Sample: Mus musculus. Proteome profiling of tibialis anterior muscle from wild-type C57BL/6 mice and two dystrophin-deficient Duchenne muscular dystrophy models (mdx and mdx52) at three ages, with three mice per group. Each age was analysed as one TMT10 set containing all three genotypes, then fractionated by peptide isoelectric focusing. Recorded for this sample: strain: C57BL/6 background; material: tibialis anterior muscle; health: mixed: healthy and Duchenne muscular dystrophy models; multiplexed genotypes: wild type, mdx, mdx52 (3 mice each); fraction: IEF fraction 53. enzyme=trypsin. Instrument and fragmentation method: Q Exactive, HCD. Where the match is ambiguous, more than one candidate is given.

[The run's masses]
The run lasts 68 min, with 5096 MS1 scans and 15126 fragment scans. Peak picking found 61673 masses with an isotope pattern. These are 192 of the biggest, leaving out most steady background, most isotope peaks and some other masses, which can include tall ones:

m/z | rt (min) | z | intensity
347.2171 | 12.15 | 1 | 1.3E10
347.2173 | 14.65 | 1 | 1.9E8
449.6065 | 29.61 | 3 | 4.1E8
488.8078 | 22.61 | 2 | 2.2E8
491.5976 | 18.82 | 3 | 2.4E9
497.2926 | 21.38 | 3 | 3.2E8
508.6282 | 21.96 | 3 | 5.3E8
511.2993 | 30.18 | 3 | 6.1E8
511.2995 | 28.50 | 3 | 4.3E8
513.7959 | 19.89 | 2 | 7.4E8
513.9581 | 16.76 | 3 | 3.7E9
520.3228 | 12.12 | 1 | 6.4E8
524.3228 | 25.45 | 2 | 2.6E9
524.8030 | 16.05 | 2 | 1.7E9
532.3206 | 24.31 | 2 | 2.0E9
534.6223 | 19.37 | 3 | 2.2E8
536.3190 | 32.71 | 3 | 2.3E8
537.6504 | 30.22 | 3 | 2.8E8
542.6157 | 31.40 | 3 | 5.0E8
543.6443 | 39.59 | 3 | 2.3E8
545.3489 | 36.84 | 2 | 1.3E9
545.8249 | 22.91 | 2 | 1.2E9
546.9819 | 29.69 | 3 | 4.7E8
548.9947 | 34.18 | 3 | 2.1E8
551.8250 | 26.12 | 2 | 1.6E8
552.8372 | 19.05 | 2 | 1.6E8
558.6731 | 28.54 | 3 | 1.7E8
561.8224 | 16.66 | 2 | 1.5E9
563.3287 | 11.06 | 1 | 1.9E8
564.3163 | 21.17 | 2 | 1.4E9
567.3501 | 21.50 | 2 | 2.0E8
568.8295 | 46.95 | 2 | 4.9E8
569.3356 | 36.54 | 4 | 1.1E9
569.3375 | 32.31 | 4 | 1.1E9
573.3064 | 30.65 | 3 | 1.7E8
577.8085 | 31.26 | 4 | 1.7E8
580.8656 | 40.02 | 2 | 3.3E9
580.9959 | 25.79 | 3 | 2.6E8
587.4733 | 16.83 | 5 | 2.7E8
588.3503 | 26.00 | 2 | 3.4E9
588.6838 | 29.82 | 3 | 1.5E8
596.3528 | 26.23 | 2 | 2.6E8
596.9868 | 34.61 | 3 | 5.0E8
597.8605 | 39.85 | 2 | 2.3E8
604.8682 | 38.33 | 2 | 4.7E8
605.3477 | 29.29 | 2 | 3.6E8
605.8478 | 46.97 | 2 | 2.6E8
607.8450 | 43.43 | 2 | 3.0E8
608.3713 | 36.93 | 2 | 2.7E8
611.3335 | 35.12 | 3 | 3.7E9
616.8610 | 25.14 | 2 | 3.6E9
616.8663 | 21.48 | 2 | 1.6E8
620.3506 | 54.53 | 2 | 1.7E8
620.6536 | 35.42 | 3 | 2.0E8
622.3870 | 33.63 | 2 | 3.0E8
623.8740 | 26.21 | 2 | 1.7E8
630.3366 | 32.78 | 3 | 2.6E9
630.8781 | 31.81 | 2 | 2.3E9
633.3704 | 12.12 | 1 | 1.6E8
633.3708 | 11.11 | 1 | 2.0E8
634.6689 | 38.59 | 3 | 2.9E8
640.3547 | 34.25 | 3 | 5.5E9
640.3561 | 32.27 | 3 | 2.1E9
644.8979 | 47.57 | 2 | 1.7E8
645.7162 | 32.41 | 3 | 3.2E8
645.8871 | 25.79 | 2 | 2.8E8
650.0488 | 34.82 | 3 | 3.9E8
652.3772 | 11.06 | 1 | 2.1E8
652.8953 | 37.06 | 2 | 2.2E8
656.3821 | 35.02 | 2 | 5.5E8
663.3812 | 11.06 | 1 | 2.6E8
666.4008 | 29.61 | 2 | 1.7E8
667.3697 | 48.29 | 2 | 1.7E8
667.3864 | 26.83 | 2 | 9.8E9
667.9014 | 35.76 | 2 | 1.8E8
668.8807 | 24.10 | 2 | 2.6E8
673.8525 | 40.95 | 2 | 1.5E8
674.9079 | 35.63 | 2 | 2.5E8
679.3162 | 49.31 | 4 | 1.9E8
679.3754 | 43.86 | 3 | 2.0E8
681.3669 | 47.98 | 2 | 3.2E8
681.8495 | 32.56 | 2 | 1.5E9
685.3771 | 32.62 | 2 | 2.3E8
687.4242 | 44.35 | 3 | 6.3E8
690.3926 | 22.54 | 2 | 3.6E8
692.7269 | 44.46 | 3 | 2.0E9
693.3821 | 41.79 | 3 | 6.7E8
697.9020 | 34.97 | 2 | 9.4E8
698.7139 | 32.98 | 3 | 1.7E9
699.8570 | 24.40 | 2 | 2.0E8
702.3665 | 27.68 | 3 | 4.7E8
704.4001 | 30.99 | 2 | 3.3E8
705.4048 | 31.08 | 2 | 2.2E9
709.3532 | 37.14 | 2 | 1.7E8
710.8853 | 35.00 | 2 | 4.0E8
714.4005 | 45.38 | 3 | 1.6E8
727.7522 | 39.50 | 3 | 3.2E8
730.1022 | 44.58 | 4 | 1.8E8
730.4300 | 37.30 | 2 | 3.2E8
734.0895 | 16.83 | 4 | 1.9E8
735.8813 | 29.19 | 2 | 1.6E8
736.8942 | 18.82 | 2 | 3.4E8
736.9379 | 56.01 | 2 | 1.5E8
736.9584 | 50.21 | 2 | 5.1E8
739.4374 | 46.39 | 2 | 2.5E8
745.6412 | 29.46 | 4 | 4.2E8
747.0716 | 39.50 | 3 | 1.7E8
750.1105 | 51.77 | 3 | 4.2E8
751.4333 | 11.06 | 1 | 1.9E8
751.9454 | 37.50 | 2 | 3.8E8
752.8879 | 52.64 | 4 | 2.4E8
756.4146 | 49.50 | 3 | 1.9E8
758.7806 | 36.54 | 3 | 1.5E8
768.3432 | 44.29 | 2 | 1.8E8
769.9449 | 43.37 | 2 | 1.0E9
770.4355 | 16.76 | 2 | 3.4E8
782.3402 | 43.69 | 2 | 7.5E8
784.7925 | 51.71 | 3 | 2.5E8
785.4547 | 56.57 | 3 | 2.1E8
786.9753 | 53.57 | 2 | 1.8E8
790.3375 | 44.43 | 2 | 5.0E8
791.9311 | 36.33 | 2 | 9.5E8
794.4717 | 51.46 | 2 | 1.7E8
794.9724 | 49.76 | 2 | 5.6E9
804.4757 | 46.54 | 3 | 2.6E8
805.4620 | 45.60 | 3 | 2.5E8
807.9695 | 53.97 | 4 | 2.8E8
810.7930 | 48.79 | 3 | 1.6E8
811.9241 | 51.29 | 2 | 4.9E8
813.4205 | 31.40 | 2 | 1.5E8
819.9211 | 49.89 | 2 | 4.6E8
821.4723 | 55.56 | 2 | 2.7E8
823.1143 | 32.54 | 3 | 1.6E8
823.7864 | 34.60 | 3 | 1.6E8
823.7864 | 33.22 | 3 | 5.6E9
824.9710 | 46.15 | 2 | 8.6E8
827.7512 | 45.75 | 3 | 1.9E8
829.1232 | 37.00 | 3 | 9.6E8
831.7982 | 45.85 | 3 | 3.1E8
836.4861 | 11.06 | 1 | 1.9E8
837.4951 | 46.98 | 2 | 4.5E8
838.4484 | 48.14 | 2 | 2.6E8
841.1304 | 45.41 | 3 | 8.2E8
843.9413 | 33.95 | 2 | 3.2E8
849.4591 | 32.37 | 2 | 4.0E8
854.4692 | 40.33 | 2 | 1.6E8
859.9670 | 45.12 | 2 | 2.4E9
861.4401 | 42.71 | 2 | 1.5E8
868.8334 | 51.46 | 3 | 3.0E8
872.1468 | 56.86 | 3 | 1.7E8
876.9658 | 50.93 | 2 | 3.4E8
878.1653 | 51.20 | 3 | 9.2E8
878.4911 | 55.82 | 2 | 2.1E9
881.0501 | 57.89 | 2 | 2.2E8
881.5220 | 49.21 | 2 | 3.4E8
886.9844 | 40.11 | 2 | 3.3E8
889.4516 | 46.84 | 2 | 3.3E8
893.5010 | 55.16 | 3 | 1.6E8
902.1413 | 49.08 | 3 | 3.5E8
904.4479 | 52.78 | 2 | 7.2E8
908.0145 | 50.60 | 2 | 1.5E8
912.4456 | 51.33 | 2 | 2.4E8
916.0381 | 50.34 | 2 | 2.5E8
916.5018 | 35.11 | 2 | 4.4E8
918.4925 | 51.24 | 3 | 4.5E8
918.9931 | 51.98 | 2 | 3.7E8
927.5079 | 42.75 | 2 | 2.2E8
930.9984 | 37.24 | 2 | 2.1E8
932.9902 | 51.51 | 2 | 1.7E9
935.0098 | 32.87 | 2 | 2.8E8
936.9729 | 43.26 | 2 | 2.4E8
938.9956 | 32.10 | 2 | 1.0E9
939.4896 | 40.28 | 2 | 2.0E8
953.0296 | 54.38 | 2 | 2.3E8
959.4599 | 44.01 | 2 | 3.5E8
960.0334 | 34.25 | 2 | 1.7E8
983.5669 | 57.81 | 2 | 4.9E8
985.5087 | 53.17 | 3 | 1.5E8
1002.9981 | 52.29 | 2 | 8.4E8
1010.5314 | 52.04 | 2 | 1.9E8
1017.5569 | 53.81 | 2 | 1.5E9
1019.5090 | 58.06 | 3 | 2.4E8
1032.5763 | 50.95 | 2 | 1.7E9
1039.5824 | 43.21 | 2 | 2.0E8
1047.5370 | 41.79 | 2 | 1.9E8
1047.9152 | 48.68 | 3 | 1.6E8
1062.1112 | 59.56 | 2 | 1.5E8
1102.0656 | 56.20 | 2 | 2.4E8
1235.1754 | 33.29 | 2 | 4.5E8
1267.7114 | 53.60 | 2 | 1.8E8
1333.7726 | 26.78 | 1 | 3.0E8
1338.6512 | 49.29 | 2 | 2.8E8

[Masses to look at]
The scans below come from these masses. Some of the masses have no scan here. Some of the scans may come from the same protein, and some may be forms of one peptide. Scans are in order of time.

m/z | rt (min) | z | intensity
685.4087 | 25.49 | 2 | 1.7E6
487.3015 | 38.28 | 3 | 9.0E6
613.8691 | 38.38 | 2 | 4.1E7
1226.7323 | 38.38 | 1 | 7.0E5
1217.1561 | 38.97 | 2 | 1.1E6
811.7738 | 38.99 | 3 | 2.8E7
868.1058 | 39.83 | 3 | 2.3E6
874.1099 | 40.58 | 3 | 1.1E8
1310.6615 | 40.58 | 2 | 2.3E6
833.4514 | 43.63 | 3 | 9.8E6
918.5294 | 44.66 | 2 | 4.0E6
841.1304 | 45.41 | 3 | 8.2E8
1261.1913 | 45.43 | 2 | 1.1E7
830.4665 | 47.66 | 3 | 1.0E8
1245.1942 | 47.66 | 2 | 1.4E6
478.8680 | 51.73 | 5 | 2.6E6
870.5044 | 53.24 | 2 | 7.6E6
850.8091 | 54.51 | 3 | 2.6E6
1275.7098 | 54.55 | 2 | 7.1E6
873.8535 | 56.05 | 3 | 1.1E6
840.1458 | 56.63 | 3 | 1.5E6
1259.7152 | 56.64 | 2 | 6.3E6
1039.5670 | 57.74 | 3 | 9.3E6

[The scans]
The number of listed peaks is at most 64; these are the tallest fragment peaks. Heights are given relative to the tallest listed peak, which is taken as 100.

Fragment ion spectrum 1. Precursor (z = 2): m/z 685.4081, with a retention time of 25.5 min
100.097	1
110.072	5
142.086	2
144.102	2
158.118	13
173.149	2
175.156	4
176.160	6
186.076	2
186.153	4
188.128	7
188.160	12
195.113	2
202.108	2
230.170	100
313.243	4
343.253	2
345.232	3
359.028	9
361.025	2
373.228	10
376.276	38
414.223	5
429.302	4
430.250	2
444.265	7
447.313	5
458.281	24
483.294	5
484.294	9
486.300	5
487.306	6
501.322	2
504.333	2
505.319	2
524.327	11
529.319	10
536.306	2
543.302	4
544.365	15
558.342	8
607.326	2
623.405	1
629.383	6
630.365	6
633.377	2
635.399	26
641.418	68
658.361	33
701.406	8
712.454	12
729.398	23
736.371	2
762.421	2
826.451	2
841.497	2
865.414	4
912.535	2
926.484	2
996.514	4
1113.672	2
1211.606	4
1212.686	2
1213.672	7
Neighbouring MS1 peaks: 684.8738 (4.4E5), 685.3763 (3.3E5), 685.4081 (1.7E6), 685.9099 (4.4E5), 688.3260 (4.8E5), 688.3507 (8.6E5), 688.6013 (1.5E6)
Best candidate: [TMT6plex]-K[Succinyl]AEAPPAK[TMT6plex] [90%]
Protein: Titin (Ttn, A2ASS6)
Explained peaks: internal PP = 195.113, intact tag = 230.170, y1 = 376.276, y2-H2O = 429.302, y2 = 447.313, b1 = 458.281, a2 = 501.322, b2 = 529.319, y3 = 544.365, y4-H2O = 623.405, a3 = 630.365, y4 = 641.418, b3 = 658.361, a4 = 701.406, y5 = 712.454, b4 = 729.398, b5 = 826.451, y6 = 841.497, y7 = 912.535

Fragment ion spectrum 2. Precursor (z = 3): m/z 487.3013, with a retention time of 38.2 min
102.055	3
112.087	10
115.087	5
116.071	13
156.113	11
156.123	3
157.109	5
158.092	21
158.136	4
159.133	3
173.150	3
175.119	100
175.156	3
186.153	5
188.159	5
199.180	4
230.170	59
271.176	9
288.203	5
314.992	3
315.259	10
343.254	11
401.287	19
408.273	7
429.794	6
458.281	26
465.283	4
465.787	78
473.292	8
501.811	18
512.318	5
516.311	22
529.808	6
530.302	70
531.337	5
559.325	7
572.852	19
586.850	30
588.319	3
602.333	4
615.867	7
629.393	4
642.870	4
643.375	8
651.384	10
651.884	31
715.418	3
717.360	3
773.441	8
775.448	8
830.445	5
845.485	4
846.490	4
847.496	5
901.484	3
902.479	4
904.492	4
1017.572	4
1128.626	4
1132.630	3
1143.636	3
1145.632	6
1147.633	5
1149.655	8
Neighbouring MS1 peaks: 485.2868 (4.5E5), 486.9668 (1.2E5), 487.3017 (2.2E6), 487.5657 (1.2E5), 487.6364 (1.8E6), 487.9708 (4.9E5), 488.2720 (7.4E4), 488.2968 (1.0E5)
Best candidate: [TMT6plex]-IN[Deamidated]K[TMT6plex]DELIR [99%]
Protein: Titin (Ttn, A2ASS6)
Explained peaks: imm(E) = 102.055, imm(R-NH3) = 112.087, y1-H2O = 157.109, y1-NH3 = 158.092, y1 = 175.119, intact tag = 230.170, y2-NH3 = 271.176, y2 = 288.203, a1 = 315.259, b1 = 343.254, y3 = 401.287, b3 2+ = 408.273, b2 = 458.281, b4 2+ = 465.787, internal N[Deamidated]K[TMT6plex] = 473.292, y6 2+ = 501.811, y4-H2O = 512.318, b5 2+ = 530.302, y7 2+ = 559.325, b6 2+ = 586.850, internal N[Deamidated]K[TMT6plex]D = 588.319, internal K[TMT6plex]DE = 602.333, internal K[TMT6plex]DEL = 715.418, internal N[Deamidated]K[TMT6plex]DE = 717.360

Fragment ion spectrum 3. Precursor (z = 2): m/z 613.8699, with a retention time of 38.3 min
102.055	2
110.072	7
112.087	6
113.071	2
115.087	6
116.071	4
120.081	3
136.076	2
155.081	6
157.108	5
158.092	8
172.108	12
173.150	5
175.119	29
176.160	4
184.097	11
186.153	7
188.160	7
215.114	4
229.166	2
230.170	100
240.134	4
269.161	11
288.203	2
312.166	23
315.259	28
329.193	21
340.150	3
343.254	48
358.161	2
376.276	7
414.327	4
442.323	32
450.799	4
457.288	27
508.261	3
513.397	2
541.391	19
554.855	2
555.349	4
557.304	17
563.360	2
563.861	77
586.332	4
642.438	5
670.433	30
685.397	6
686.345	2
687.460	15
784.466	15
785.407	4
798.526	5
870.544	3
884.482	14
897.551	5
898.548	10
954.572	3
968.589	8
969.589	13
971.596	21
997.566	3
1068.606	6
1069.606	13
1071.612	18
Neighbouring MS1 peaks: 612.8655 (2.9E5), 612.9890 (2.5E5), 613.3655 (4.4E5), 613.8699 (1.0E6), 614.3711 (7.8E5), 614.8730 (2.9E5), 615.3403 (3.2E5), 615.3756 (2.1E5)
Best candidate: [TMT6plex]-IVVEK[Succinyl]PGR [90%]
Protein: Titin (Ttn, A2ASS6)
Explained peaks: imm(E) = 102.055, imm(R-NH3) = 112.087, y1-H2O = 157.108, y1-NH3 = 158.092, y1 = 175.119, y2-NH3 = 215.114, intact tag = 230.170, y3-NH3 = 312.166, a1 = 315.259, y3 = 329.193, b1 = 343.254, a2 = 414.327, b2 = 442.323, a3 = 513.397, b3 = 541.391, y4 = 557.304, a4 = 642.438, b4 = 670.433, y5 = 686.345, a5 = 870.544, y7 = 884.482, b5 = 898.548

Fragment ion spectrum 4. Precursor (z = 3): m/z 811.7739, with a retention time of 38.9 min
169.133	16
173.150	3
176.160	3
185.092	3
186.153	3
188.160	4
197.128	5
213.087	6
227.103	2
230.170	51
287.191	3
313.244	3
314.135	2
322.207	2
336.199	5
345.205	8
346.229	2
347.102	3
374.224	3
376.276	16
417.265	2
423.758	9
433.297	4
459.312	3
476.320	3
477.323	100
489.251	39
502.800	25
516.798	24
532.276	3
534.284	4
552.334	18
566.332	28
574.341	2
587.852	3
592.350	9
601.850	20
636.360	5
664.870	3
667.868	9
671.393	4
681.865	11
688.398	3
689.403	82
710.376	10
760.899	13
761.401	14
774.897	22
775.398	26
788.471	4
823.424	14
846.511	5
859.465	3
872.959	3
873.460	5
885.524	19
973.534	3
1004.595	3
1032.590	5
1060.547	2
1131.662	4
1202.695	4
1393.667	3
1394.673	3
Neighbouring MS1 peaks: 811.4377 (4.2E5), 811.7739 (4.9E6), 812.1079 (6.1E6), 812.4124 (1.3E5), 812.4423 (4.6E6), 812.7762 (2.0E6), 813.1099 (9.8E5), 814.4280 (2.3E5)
Best candidate: [TMT6plex]-GSDK[TMT6plex]WVAC[Carbamidomethyl]GEPVPDTK[TMT6plex] [99%]
Protein: Titin (Ttn, A2ASS6)
Explained peaks: internal PV-CO = 169.133, internal PD-CO = 185.092, internal PV = 197.128, internal PD = 213.087, internal EP = 227.103, intact tag = 230.170, b1 = 287.191, internal PDT = 314.135, y4-H2O 2+ = 336.199, y4 2+ = 345.205, a2 = 346.229, internal C[Carbamidomethyl]GE = 347.102, b2 = 374.224, y1 = 376.276, b4 2+ = 423.758, y2-H2O = 459.312, y2 = 477.323, b3 = 489.251, b5 2+ = 516.798, b6 2+ = 566.332, y3-H2O = 574.341, y3 = 592.350, b7 2+ = 601.850, y4-H2O = 671.393, b8 2+ = 681.865, y4 = 689.403, b9 2+ = 710.376, b10 2+ = 774.897, b10 2+ M+1 = 775.398, y5 = 788.471, b11 2+ = 823.424, b4 = 846.511, b12 2+ = 872.959, b12 2+ M+1 = 873.460, y6 = 885.524, a5 = 1004.595, b5 = 1032.590, b6 = 1131.662, b7 = 1202.695

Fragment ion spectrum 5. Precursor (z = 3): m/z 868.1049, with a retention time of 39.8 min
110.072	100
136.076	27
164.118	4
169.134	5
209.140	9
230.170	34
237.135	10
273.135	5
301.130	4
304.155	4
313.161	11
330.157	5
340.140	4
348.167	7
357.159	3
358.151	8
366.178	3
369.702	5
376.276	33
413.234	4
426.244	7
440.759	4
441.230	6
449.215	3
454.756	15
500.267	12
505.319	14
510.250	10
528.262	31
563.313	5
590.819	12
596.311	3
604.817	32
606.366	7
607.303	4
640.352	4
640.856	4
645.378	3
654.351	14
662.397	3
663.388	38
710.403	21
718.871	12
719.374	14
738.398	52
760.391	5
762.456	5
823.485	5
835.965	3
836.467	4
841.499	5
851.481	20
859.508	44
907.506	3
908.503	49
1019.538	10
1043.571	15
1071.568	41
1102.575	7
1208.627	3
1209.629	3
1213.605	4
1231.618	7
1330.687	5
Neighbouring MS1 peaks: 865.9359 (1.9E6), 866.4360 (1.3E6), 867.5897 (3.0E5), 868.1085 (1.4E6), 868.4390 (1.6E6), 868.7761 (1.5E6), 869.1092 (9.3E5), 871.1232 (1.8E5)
Best candidate: [TMT6plex]-N[Ammonia-loss]GGSPIIGYHVEM[Oxidation]C[Carbamidomethyl]PVGTEK[TMT6plex] [70%]
Protein: Titin (Ttn, A2ASS6), if the peptide is right
Explained peaks: imm(H) = 110.072, imm(Y) = 136.076, internal HV-CO = 209.140, intact tag = 230.170, internal HV = 237.135, internal YH-CO = 273.135, internal YH = 301.130, internal HVE-H2O = 348.167, internal C[Carbamidomethyl]PV = 357.159, internal GYH = 358.151, internal HVE = 366.178, y1 = 376.276, a3 = 413.234, b3 = 441.230, a4 = 500.267, y2 = 505.319, b4-H2O = 510.250, b4 = 528.262, b10 2+ = 604.817, y3 = 606.366, b5-H2O = 607.303, y4-H2O = 645.378, b11 2+ = 654.351, y4 = 663.388, a6 = 710.403, b12 2+ = 718.871, b12 2+ M+1 = 719.374, b6 = 738.398, y5 = 762.456, a7 = 823.485, y6-H2O = 841.499, b7 = 851.481, y6 = 859.508, b8 = 908.503, y7 = 1019.538, a9 = 1043.571, b9 = 1071.568, y8-CH4SO = 1102.575, b10 = 1208.627, b10 M+1 = 1209.629, y9-CH4SO = 1231.618, y10-CH4SO = 1330.687

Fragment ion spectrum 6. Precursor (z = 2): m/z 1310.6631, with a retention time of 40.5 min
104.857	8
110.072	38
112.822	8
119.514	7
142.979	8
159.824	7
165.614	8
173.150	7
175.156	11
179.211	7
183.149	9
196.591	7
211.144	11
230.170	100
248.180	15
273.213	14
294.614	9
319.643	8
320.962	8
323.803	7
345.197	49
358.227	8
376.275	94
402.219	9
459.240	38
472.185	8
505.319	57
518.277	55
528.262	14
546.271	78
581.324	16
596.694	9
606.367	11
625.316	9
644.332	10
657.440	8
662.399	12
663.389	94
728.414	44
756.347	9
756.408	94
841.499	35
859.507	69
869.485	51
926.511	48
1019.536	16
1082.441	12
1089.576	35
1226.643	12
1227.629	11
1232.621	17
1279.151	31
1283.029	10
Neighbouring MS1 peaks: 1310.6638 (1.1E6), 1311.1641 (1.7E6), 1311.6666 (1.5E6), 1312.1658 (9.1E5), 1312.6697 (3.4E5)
Best candidate: [TMT6plex]-N[Deamidated]GGSPIIGYHVEM[Oxidation]C[Carbamidomethyl]PVGTEK[TMT6plex] [99%]
Protein: Titin (Ttn, A2ASS6)
Explained peaks: imm(H) = 110.072, internal PI-CO = 183.149, internal PI = 211.144, intact tag = 230.170, b1 = 345.197, y1 = 376.275, b2 = 402.219, b3 = 459.240, y2 = 505.319, a4 = 518.277, b4-H2O = 528.262, b4 = 546.271, y3 = 606.367, b5-H2O = 625.316, y4 = 663.389, a6 = 728.414, b6 = 756.408, y6-H2O = 841.499, y6 = 859.507, b7 = 869.485, b8 = 926.511, y7 = 1019.536, b9 = 1089.576, b10 = 1226.643

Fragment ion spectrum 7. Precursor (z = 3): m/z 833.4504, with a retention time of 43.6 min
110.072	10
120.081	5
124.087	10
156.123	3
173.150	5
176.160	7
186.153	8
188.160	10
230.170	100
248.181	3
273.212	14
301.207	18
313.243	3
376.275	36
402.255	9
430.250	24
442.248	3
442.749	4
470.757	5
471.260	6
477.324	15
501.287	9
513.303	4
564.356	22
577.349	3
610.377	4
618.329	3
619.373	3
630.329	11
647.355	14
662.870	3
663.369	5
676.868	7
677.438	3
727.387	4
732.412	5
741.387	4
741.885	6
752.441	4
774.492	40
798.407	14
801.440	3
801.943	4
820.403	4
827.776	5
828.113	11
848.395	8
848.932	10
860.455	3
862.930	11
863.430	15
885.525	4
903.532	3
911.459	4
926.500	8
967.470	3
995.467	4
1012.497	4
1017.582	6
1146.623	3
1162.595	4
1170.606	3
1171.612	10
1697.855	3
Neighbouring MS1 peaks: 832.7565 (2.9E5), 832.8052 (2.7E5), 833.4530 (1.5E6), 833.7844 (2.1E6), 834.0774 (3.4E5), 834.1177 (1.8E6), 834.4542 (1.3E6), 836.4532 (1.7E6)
Best candidate: [TMT6plex]-AEAEW[Dioxidation]FK[TMT6plex]ENEPLSTK[TMT6plex] [90%]
Protein: Titin (Ttn, A2ASS6)
Explained peaks: imm(F) = 120.081, intact tag = 230.170, a1 = 273.212, b1 = 301.207, y1 = 376.275, a2 = 402.255, b2 = 430.250, y2 = 477.324, b3 = 501.287, y3 = 564.356, b4 = 630.329, b7 2+ = 676.868, y4 = 677.438, b8 2+ = 741.387, b8 2+ M+1 = 741.885, y9 2+ = 752.441, y5 = 774.492, b9 2+ = 798.407, a5 = 820.403, prec-NH3 3+ = 827.776, prec-NH3 3+ M+1 = 828.113, b5 = 848.395, b10 2+ = 862.930, b10 2+ M+1 = 863.430, y6-H2O = 885.525, y6 = 903.532, b11 2+ = 911.459, y11-NH3 2+ = 926.500, a6 = 967.470, b6 = 995.467, y7 = 1017.582, y8 = 1146.623

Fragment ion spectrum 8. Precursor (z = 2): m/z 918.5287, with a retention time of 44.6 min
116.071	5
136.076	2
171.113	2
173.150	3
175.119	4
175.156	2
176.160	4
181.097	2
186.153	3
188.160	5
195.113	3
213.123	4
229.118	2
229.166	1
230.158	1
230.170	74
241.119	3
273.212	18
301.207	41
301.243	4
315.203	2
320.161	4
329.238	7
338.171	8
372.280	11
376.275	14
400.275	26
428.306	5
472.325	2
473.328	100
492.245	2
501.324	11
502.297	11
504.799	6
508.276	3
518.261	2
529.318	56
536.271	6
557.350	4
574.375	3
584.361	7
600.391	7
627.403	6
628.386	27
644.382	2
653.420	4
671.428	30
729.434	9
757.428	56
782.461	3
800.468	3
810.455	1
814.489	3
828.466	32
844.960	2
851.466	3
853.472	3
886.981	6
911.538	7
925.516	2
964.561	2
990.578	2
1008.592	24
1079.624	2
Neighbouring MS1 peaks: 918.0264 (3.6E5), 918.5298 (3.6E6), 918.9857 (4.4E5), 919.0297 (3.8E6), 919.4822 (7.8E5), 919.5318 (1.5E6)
Best candidate: [TMT6plex]-AVEVEAPPE[Methyl]PTPK[TMT6plex] [80%]
Protein: Titin (Ttn, A2ASS6), if the peptide is right
Explained peaks: internal PP = 195.113, internal PE[Methyl]-CO = 213.123, internal VE = 229.118, intact tag = 230.170, internal PE[Methyl] = 241.119, a1 = 273.212, b1 = 301.207, internal PPE[Methyl]-H2O = 320.161, internal PPE[Methyl] = 338.171, a2 = 372.280, y1 = 376.275, b2 = 400.275, y2 = 473.328, a3 = 501.324, y7 2+ = 504.799, b3 = 529.318, internal PPE[Methyl]PT = 536.271, y3-NH3 = 557.350, y3 = 574.375, a4 = 600.391, b4 = 628.386, y4-H2O = 653.420, y4 = 671.428, a5 = 729.434, b5 = 757.428, a6 = 800.468, b6-H2O = 810.455, y5 = 814.489, b6 = 828.466, y6 = 911.538, b7 = 925.516, y7-H2O = 990.578, y7 = 1008.592, y8 = 1079.624

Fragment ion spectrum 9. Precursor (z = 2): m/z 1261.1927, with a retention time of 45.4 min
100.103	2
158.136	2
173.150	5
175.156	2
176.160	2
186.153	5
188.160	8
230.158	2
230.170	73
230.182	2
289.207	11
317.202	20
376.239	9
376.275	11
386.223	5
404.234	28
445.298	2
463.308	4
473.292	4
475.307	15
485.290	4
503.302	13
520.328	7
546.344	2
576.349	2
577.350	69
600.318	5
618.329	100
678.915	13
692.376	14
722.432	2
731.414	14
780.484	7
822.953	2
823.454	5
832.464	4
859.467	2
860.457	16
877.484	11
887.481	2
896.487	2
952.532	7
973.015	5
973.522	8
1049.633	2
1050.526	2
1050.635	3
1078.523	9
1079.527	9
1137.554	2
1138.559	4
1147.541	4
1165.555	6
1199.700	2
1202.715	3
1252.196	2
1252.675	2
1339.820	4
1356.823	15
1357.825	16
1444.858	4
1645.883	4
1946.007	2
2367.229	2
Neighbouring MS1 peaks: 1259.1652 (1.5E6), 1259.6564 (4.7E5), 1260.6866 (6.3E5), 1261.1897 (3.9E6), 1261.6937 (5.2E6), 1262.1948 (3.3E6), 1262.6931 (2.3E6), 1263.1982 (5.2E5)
Best candidate: [TMT6plex]-SSVDLEW[Dioxidation]SPPLK[TMT6plex]DGGSK[TMT6plex] [90%]
Protein: Titin (Ttn, A2ASS6)
Explained peaks: intact tag = 230.170, a1 = 289.207, b1 = 317.202, a2 = 376.239, y1 = 376.275, b2-H2O = 386.223, b2 = 404.234, y2-H2O = 445.298, y2 = 463.308, internal K[TMT6plex]D = 473.292, a3 = 475.307, b3-H2O = 485.290, b3 = 503.302, y3 = 520.328, y4 = 577.350, b4-H2O = 600.318, b4 = 618.329, y9 2+ = 678.915, y5 = 692.376, y10 2+ = 722.432, b5 = 731.414, internal PPLK[TMT6plex]D = 780.484, y11-NH3 2+ = 822.953, a6 = 832.464, b6 = 860.457, y12-NH3 2+ = 887.481, y13 2+ = 952.532, b13 2+ = 973.015, b13 2+ M+1 = 973.522, y6 = 1049.633, a7 = 1050.526, b7 = 1078.523, b7 M+1 = 1079.527, a8 = 1137.554, b8-H2O = 1147.541, b8 = 1165.555, prec-NH3 2+ = 1252.675, y9 = 1356.823, y9 M+1 = 1357.825

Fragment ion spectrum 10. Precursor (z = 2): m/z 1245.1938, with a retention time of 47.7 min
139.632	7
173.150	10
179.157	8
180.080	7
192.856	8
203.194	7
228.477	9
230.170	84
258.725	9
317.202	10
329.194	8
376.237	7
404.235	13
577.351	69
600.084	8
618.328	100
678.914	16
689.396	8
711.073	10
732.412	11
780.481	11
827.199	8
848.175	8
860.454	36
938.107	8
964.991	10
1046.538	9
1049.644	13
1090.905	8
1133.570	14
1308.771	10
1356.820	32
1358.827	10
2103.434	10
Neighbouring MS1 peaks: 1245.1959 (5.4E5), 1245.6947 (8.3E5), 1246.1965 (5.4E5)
Relative to scan 9, the neutral mass is about 32.00 Da lighter. Recurring here: scan 9's b1, b2, b4, b6, y4, y6, y9 and y9 2+. Shifted by that mass: that scan's b7 to 1046.538, b8 to 1133.570.
Best candidate: [TMT6plex]-SSVDLEWSPPLK[TMT6plex]DGGSK[TMT6plex] [99%]
Protein: Titin (Ttn, A2ASS6)
Explained peaks: intact tag = 230.170, b1 = 317.202, a2 = 376.237, b2 = 404.235, y4 = 577.351, b4 = 618.328, y9 2+ = 678.914, internal PPLK[TMT6plex]D = 780.481, b6 = 860.454, b7 = 1046.538, y6 = 1049.644, b8 = 1133.570, y9 = 1356.820

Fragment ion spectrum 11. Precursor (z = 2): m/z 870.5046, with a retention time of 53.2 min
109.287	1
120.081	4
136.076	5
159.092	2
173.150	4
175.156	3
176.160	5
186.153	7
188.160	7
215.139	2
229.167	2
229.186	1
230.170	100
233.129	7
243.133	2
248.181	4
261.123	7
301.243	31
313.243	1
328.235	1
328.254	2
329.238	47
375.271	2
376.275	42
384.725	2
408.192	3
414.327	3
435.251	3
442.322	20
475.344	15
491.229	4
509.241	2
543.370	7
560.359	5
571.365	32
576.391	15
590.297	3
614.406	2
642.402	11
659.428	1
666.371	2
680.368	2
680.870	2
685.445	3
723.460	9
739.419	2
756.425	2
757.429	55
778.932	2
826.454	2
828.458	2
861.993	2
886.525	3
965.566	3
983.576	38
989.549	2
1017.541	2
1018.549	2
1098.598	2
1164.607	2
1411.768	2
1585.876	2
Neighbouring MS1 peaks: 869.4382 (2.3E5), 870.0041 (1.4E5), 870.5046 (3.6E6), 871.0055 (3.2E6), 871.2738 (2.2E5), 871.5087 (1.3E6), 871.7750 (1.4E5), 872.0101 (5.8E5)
Best candidate: [TMT6plex]-VLEADPYFTVK[TMT6plex] [99%]
Protein: Titin (Ttn, A2ASS6)
Explained peaks: imm(F) = 120.081, imm(Y) = 136.076, internal LE-CO = 215.139, intact tag = 230.170, internal PY-CO = 233.129, internal LE = 243.133, internal PY = 261.123, a1 = 301.243, b1 = 329.238, y1 = 376.275, internal PYF = 408.192, a2 = 414.327, y5-NH3 2+ = 435.251, b2 = 442.322, y2 = 475.344, internal PYFT = 509.241, a3 = 543.370, b3 = 571.365, y3 = 576.391, a4 = 614.406, b4 = 642.402, y4 = 723.460, b5-H2O = 739.419, b5 = 757.429, prec-NH3 2+ = 861.993, y5 = 886.525, y6-H2O = 965.566, y6 = 983.576, a7 = 989.549, b7 = 1017.541, b7 M+1 = 1018.549, y7 = 1098.598, b8 = 1164.607, y10 = 1411.768

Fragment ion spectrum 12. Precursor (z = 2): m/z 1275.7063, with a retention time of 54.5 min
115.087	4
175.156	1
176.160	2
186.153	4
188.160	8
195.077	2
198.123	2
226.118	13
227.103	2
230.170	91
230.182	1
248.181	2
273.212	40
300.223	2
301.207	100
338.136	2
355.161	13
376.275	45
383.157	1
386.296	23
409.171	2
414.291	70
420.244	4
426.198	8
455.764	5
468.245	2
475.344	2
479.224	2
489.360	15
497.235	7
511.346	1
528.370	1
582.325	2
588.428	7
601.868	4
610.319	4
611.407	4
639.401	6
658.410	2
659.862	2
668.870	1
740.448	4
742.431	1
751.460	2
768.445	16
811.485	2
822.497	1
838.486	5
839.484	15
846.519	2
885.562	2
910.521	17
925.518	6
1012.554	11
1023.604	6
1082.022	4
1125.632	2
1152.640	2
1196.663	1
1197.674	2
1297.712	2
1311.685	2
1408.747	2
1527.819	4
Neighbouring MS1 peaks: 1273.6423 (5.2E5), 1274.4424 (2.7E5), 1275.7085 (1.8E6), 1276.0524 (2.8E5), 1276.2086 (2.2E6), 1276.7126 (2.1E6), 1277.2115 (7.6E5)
Best candidate: [TMT6plex]-ALPQEAAIETTAISSSM[Dioxidation]VIK[TMT6plex] [90%]
Protein: Titin (Ttn, A2ASS6)
Explained peaks: internal PQ-CO = 198.123, internal PQ = 226.118, intact tag = 230.170, a1 = 273.212, b1 = 301.207, internal PQE = 355.161, y1 = 376.275, a2 = 386.296, b2 = 414.291, internal PQEA = 426.198, internal LPQE = 468.245, y2 = 489.360, internal PQEAA = 497.235, b3 = 511.346, y3 = 588.428, internal PQEAAI = 610.319, a4 = 611.407, b4 = 639.401, a5 = 740.448, y4 = 751.460, b5 = 768.445, a6 = 811.485, y5 = 838.486, b6 = 839.484, b7 = 910.521, y6 = 925.518, y7 = 1012.554, b8 = 1023.604, y8 = 1125.632, b9 = 1152.640, y9 = 1196.663, y10 = 1297.712, b12-NH3 = 1408.747, y12 = 1527.819

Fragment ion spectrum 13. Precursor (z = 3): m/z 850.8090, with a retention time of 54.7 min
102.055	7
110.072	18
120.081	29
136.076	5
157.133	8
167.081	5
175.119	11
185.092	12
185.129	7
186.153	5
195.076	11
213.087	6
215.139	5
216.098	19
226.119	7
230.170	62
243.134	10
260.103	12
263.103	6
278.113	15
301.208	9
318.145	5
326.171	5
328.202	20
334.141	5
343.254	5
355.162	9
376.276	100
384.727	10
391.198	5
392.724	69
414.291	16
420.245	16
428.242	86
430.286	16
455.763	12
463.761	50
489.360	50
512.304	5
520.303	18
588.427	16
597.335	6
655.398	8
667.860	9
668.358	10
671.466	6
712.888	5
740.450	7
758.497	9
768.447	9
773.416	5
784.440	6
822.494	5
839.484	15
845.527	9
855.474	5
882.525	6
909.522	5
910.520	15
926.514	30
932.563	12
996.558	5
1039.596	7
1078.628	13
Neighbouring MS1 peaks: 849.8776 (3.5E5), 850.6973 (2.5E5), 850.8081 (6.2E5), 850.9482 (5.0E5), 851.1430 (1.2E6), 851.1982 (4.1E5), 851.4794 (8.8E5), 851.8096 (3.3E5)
Same neutral mass as scan 12, in a different charge state and at about the same time. A modification may sit on another residue here, which would move the fragments between the two sites. Shared peaks include that scan's b1, b2, y1, y2 and y3.
Best candidate: [TMT6plex]-ALP[Oxidation]QEAAIETTAISSSM[Oxidation]VIK[TMT6plex] [70%]
Protein: Titin (Ttn, A2ASS6), if the peptide is right
Explained peaks: imm(E) = 102.055, intact tag = 230.170, b1 = 301.208, internal SM[Oxidation]V = 334.141, y1 = 376.276, b2 = 414.291, y2 = 489.360, y3 = 588.427, b4 = 655.398, y4-CH4SO = 671.466, y5-CH4SO = 758.497, b5 = 784.440, y5 = 822.494, y6-CH4SO = 845.527, b6 = 855.474, y6 = 909.522, b7 = 926.514, y7-CH4SO = 932.563, y7 = 996.558, b8 = 1039.596

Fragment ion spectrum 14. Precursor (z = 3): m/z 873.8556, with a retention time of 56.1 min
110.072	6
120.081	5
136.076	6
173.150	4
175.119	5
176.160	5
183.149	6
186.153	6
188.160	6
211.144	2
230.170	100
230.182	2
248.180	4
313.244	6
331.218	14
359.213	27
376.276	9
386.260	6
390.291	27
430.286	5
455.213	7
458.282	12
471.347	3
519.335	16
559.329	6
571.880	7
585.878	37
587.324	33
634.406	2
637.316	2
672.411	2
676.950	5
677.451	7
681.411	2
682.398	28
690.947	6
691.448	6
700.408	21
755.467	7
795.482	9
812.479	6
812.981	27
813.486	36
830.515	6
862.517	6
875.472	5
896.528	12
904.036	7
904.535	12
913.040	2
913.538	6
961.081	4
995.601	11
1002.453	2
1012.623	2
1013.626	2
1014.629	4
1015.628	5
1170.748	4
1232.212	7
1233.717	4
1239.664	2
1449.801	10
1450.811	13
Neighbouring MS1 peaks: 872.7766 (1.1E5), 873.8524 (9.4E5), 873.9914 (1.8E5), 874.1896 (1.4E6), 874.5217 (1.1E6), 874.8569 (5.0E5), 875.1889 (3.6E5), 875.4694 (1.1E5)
Best candidate: [TMT6plex]-EVELLK[TMT6plex]PIEDVTIYE[Methyl]K[TMT6plex] [90%]
Protein: Titin (Ttn, A2ASS6)
Explained peaks: imm(Y) = 136.076, internal PI-CO = 183.149, internal PI = 211.144, intact tag = 230.170, a1 = 331.218, b1 = 359.213, y1 = 376.276, a2 = 430.286, internal PIED = 455.213, b2 = 458.282, internal LK[TMT6plex] = 471.347, y2 = 519.335, a3 = 559.329, b6 2+ = 585.878, b3 = 587.324, b7 2+ = 634.406, a4 = 672.411, y3 = 682.398, b8 2+ = 690.947, b8 2+ M+1 = 691.448, b4 = 700.408, b9 2+ = 755.467, y4 = 795.482, b10 2+ = 812.981, b5 = 813.486, b11 2+ = 862.517, y5 = 896.528, y11 2+ = 904.036, y11 2+ M+1 = 904.535, b12 2+ = 913.040, y6 = 995.601, b6 = 1170.748, y8 = 1239.664, y10 = 1449.801, y10 M+1 = 1450.811

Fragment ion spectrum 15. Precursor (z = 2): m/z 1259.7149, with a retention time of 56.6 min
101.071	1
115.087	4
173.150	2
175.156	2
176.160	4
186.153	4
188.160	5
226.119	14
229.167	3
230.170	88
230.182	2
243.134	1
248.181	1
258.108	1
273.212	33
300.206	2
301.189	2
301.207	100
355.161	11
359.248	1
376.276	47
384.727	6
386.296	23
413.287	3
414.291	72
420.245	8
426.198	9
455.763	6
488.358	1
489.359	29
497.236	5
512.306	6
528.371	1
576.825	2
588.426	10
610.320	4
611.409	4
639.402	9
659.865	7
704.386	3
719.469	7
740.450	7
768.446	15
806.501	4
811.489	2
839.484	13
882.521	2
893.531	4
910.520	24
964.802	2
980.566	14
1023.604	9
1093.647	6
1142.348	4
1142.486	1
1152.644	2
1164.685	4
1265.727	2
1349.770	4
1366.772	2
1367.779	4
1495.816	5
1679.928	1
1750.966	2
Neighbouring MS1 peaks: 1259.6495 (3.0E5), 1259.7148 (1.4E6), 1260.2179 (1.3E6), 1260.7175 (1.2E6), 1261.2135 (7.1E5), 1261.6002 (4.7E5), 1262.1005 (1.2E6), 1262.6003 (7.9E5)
Compared with scan 12, the neutral mass is about 31.98 Da lighter. Shared peaks include scan 12's b5, b6, b7, b8, b9, y1, y2 and y3. Moved by the same mass: scan 12's y4 to 719.469, y5 to 806.501, y6 to 893.531, y7 to 980.566, y8 to 1093.647.
Best candidate: [TMT6plex]-ALPQEAAIETTAISSSMVIK[TMT6plex] [99%]
Protein: Titin (Ttn, A2ASS6)
Explained peaks: imm(Q) = 101.071, internal PQ = 226.119, intact tag = 230.170, internal IE = 243.134, internal QE = 258.108, a1 = 273.212, b1 = 301.207, internal PQE = 355.161, y1-NH3 = 359.248, y1 = 376.276, a2 = 386.296, b2 = 414.291, internal PQEA = 426.198, y2 = 489.359, internal PQEAA = 497.236, y3 = 588.426, internal PQEAAI = 610.320, a4 = 611.409, b4 = 639.402, y4 = 719.469, a5 = 740.450, b5 = 768.446, y5 = 806.501, a6 = 811.489, b6 = 839.484, a7 = 882.521, y6 = 893.531, b7 = 910.520, y7 = 980.566, b8 = 1023.604, y8 = 1093.647, b9 = 1152.644, y9 = 1164.685, y10 = 1265.727, y11 = 1366.772, y12 = 1495.816, y15 = 1750.966

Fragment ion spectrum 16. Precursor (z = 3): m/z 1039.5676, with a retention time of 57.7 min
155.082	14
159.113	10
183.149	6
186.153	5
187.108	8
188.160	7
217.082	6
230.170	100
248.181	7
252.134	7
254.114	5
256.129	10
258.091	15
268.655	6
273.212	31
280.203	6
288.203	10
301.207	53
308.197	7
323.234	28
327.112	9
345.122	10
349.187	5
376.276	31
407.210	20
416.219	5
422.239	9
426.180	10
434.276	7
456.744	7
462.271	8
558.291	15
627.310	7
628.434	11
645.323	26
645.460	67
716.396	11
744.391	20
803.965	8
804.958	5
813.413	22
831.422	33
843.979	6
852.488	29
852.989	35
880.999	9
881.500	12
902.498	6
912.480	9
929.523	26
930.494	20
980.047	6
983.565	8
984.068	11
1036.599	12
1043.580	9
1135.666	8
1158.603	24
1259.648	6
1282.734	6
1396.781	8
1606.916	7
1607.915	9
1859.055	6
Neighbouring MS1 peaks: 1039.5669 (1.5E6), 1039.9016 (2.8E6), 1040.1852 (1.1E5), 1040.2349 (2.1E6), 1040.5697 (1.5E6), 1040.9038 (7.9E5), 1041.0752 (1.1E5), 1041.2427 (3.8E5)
Best candidate: [TMT6plex]-APC[Carbamidomethyl]SVSVLDTPGPPINFVFEDIRK[TMT6plex] [99%]
Protein: Titin (Ttn, A2ASS6)
Explained peaks: internal PG = 155.082, internal SV-CO = 159.113, internal SV = 187.108, internal DT = 217.082, intact tag = 230.170, internal PGP = 252.134, internal TPG = 256.129, internal PC[Carbamidomethyl] = 258.091, a1 = 273.212, b1 = 301.207, internal PPI = 308.197, y3 2+ = 323.234, internal PC[Carbamidomethyl]S-H2O = 327.112, internal PC[Carbamidomethyl]S = 345.122, internal PGPP = 349.187, y1 = 376.276, internal PPIN = 422.239, internal PGPPI = 462.271, b3 = 558.291, b4-H2O = 627.310, y3-NH3 = 628.434, b4 = 645.323, y3 = 645.460, a5 = 716.396, b5 = 744.391, y11 2+ = 803.965, b6-H2O = 813.413, b6 = 831.422, y12-NH3 2+ = 843.979, y12 2+ = 852.488, y12 2+ M+1 = 852.989, y13 2+ = 880.999, y13 2+ M+1 = 881.500, a7 = 902.498, b7-H2O = 912.480, y14 2+ = 929.523, b7 = 930.494, y15 2+ = 980.047, y6 = 1036.599, b8 = 1043.580, y7 = 1135.666, b9 = 1158.603, b10 = 1259.648, y8 = 1282.734, y9 = 1396.781, y11 = 1606.916, y11 M+1 = 1607.915

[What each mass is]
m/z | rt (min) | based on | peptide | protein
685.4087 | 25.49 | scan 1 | [TMT6plex]-K[Succinyl]AEAPPAK[TMT6plex] | Ttn
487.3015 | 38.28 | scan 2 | [TMT6plex]-IN[Deamidated]K[TMT6plex]DELIR | Ttn
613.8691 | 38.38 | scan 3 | [TMT6plex]-IVVEK[Succinyl]PGR | Ttn
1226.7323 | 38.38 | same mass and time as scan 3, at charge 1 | [TMT6plex]-IVVEK[Succinyl]PGR | Ttn
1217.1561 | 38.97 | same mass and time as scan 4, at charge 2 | [TMT6plex]-GSDK[TMT6plex]WVAC[Carbamidomethyl]GEPVPDTK[TMT6plex] | Ttn
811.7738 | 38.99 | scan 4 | [TMT6plex]-GSDK[TMT6plex]WVAC[Carbamidomethyl]GEPVPDTK[TMT6plex] | Ttn
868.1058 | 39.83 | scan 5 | [TMT6plex]-N[Ammonia-loss]GGSPIIGYHVEM[Oxidation]C[Carbamidomethyl]PVGTEK[TMT6plex] (uncertain) | Ttn, if the peptide is right
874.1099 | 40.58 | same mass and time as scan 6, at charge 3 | [TMT6plex]-N[Deamidated]GGSPIIGYHVEM[Oxidation]C[Carbamidomethyl]PVGTEK[TMT6plex] | Ttn
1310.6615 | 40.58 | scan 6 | [TMT6plex]-N[Deamidated]GGSPIIGYHVEM[Oxidation]C[Carbamidomethyl]PVGTEK[TMT6plex] | Ttn
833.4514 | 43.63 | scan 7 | [TMT6plex]-AEAEW[Dioxidation]FK[TMT6plex]ENEPLSTK[TMT6plex] | Ttn
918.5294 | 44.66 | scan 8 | [TMT6plex]-AVEVEAPPE[Methyl]PTPK[TMT6plex] (uncertain) | Ttn, if the peptide is right
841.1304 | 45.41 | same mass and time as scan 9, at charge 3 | [TMT6plex]-SSVDLEW[Dioxidation]SPPLK[TMT6plex]DGGSK[TMT6plex] | Ttn
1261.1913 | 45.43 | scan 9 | [TMT6plex]-SSVDLEW[Dioxidation]SPPLK[TMT6plex]DGGSK[TMT6plex] | Ttn
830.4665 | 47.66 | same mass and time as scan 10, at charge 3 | [TMT6plex]-SSVDLEWSPPLK[TMT6plex]DGGSK[TMT6plex] | Ttn
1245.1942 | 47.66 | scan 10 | [TMT6plex]-SSVDLEWSPPLK[TMT6plex]DGGSK[TMT6plex] | Ttn
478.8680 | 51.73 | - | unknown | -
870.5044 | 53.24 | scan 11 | [TMT6plex]-VLEADPYFTVK[TMT6plex] | Ttn
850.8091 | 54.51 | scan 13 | [TMT6plex]-ALP[Oxidation]QEAAIETTAISSSM[Oxidation]VIK[TMT6plex] (uncertain) | Ttn, if the peptide is right
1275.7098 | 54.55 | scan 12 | [TMT6plex]-ALPQEAAIETTAISSSM[Dioxidation]VIK[TMT6plex] | Ttn
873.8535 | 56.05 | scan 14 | [TMT6plex]-EVELLK[TMT6plex]PIEDVTIYE[Methyl]K[TMT6plex] | Ttn
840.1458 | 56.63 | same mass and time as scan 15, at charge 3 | [TMT6plex]-ALPQEAAIETTAISSSMVIK[TMT6plex] | Ttn
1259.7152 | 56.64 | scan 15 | [TMT6plex]-ALPQEAAIETTAISSSMVIK[TMT6plex] | Ttn
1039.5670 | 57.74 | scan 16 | [TMT6plex]-APC[Carbamidomethyl]SVSVLDTPGPPINFVFEDIRK[TMT6plex] | Ttn

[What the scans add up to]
- Scans 1, 2, 3, 4, 6, 7, 9, 10, 11, 12, 14, 15 and 16: 11 peptides of Titin (Ttn, A2ASS6). These scans cover residues 11222-11229, 13039-13046, 13185-13200, 13447-13457, 14818-14832, 15419-15434, 16100-16119, 16581-16604, 18224-18240, 18353-18372 and 19642-19649 of its 35213 residues. Scans 5, 8 and 13 may belong here too.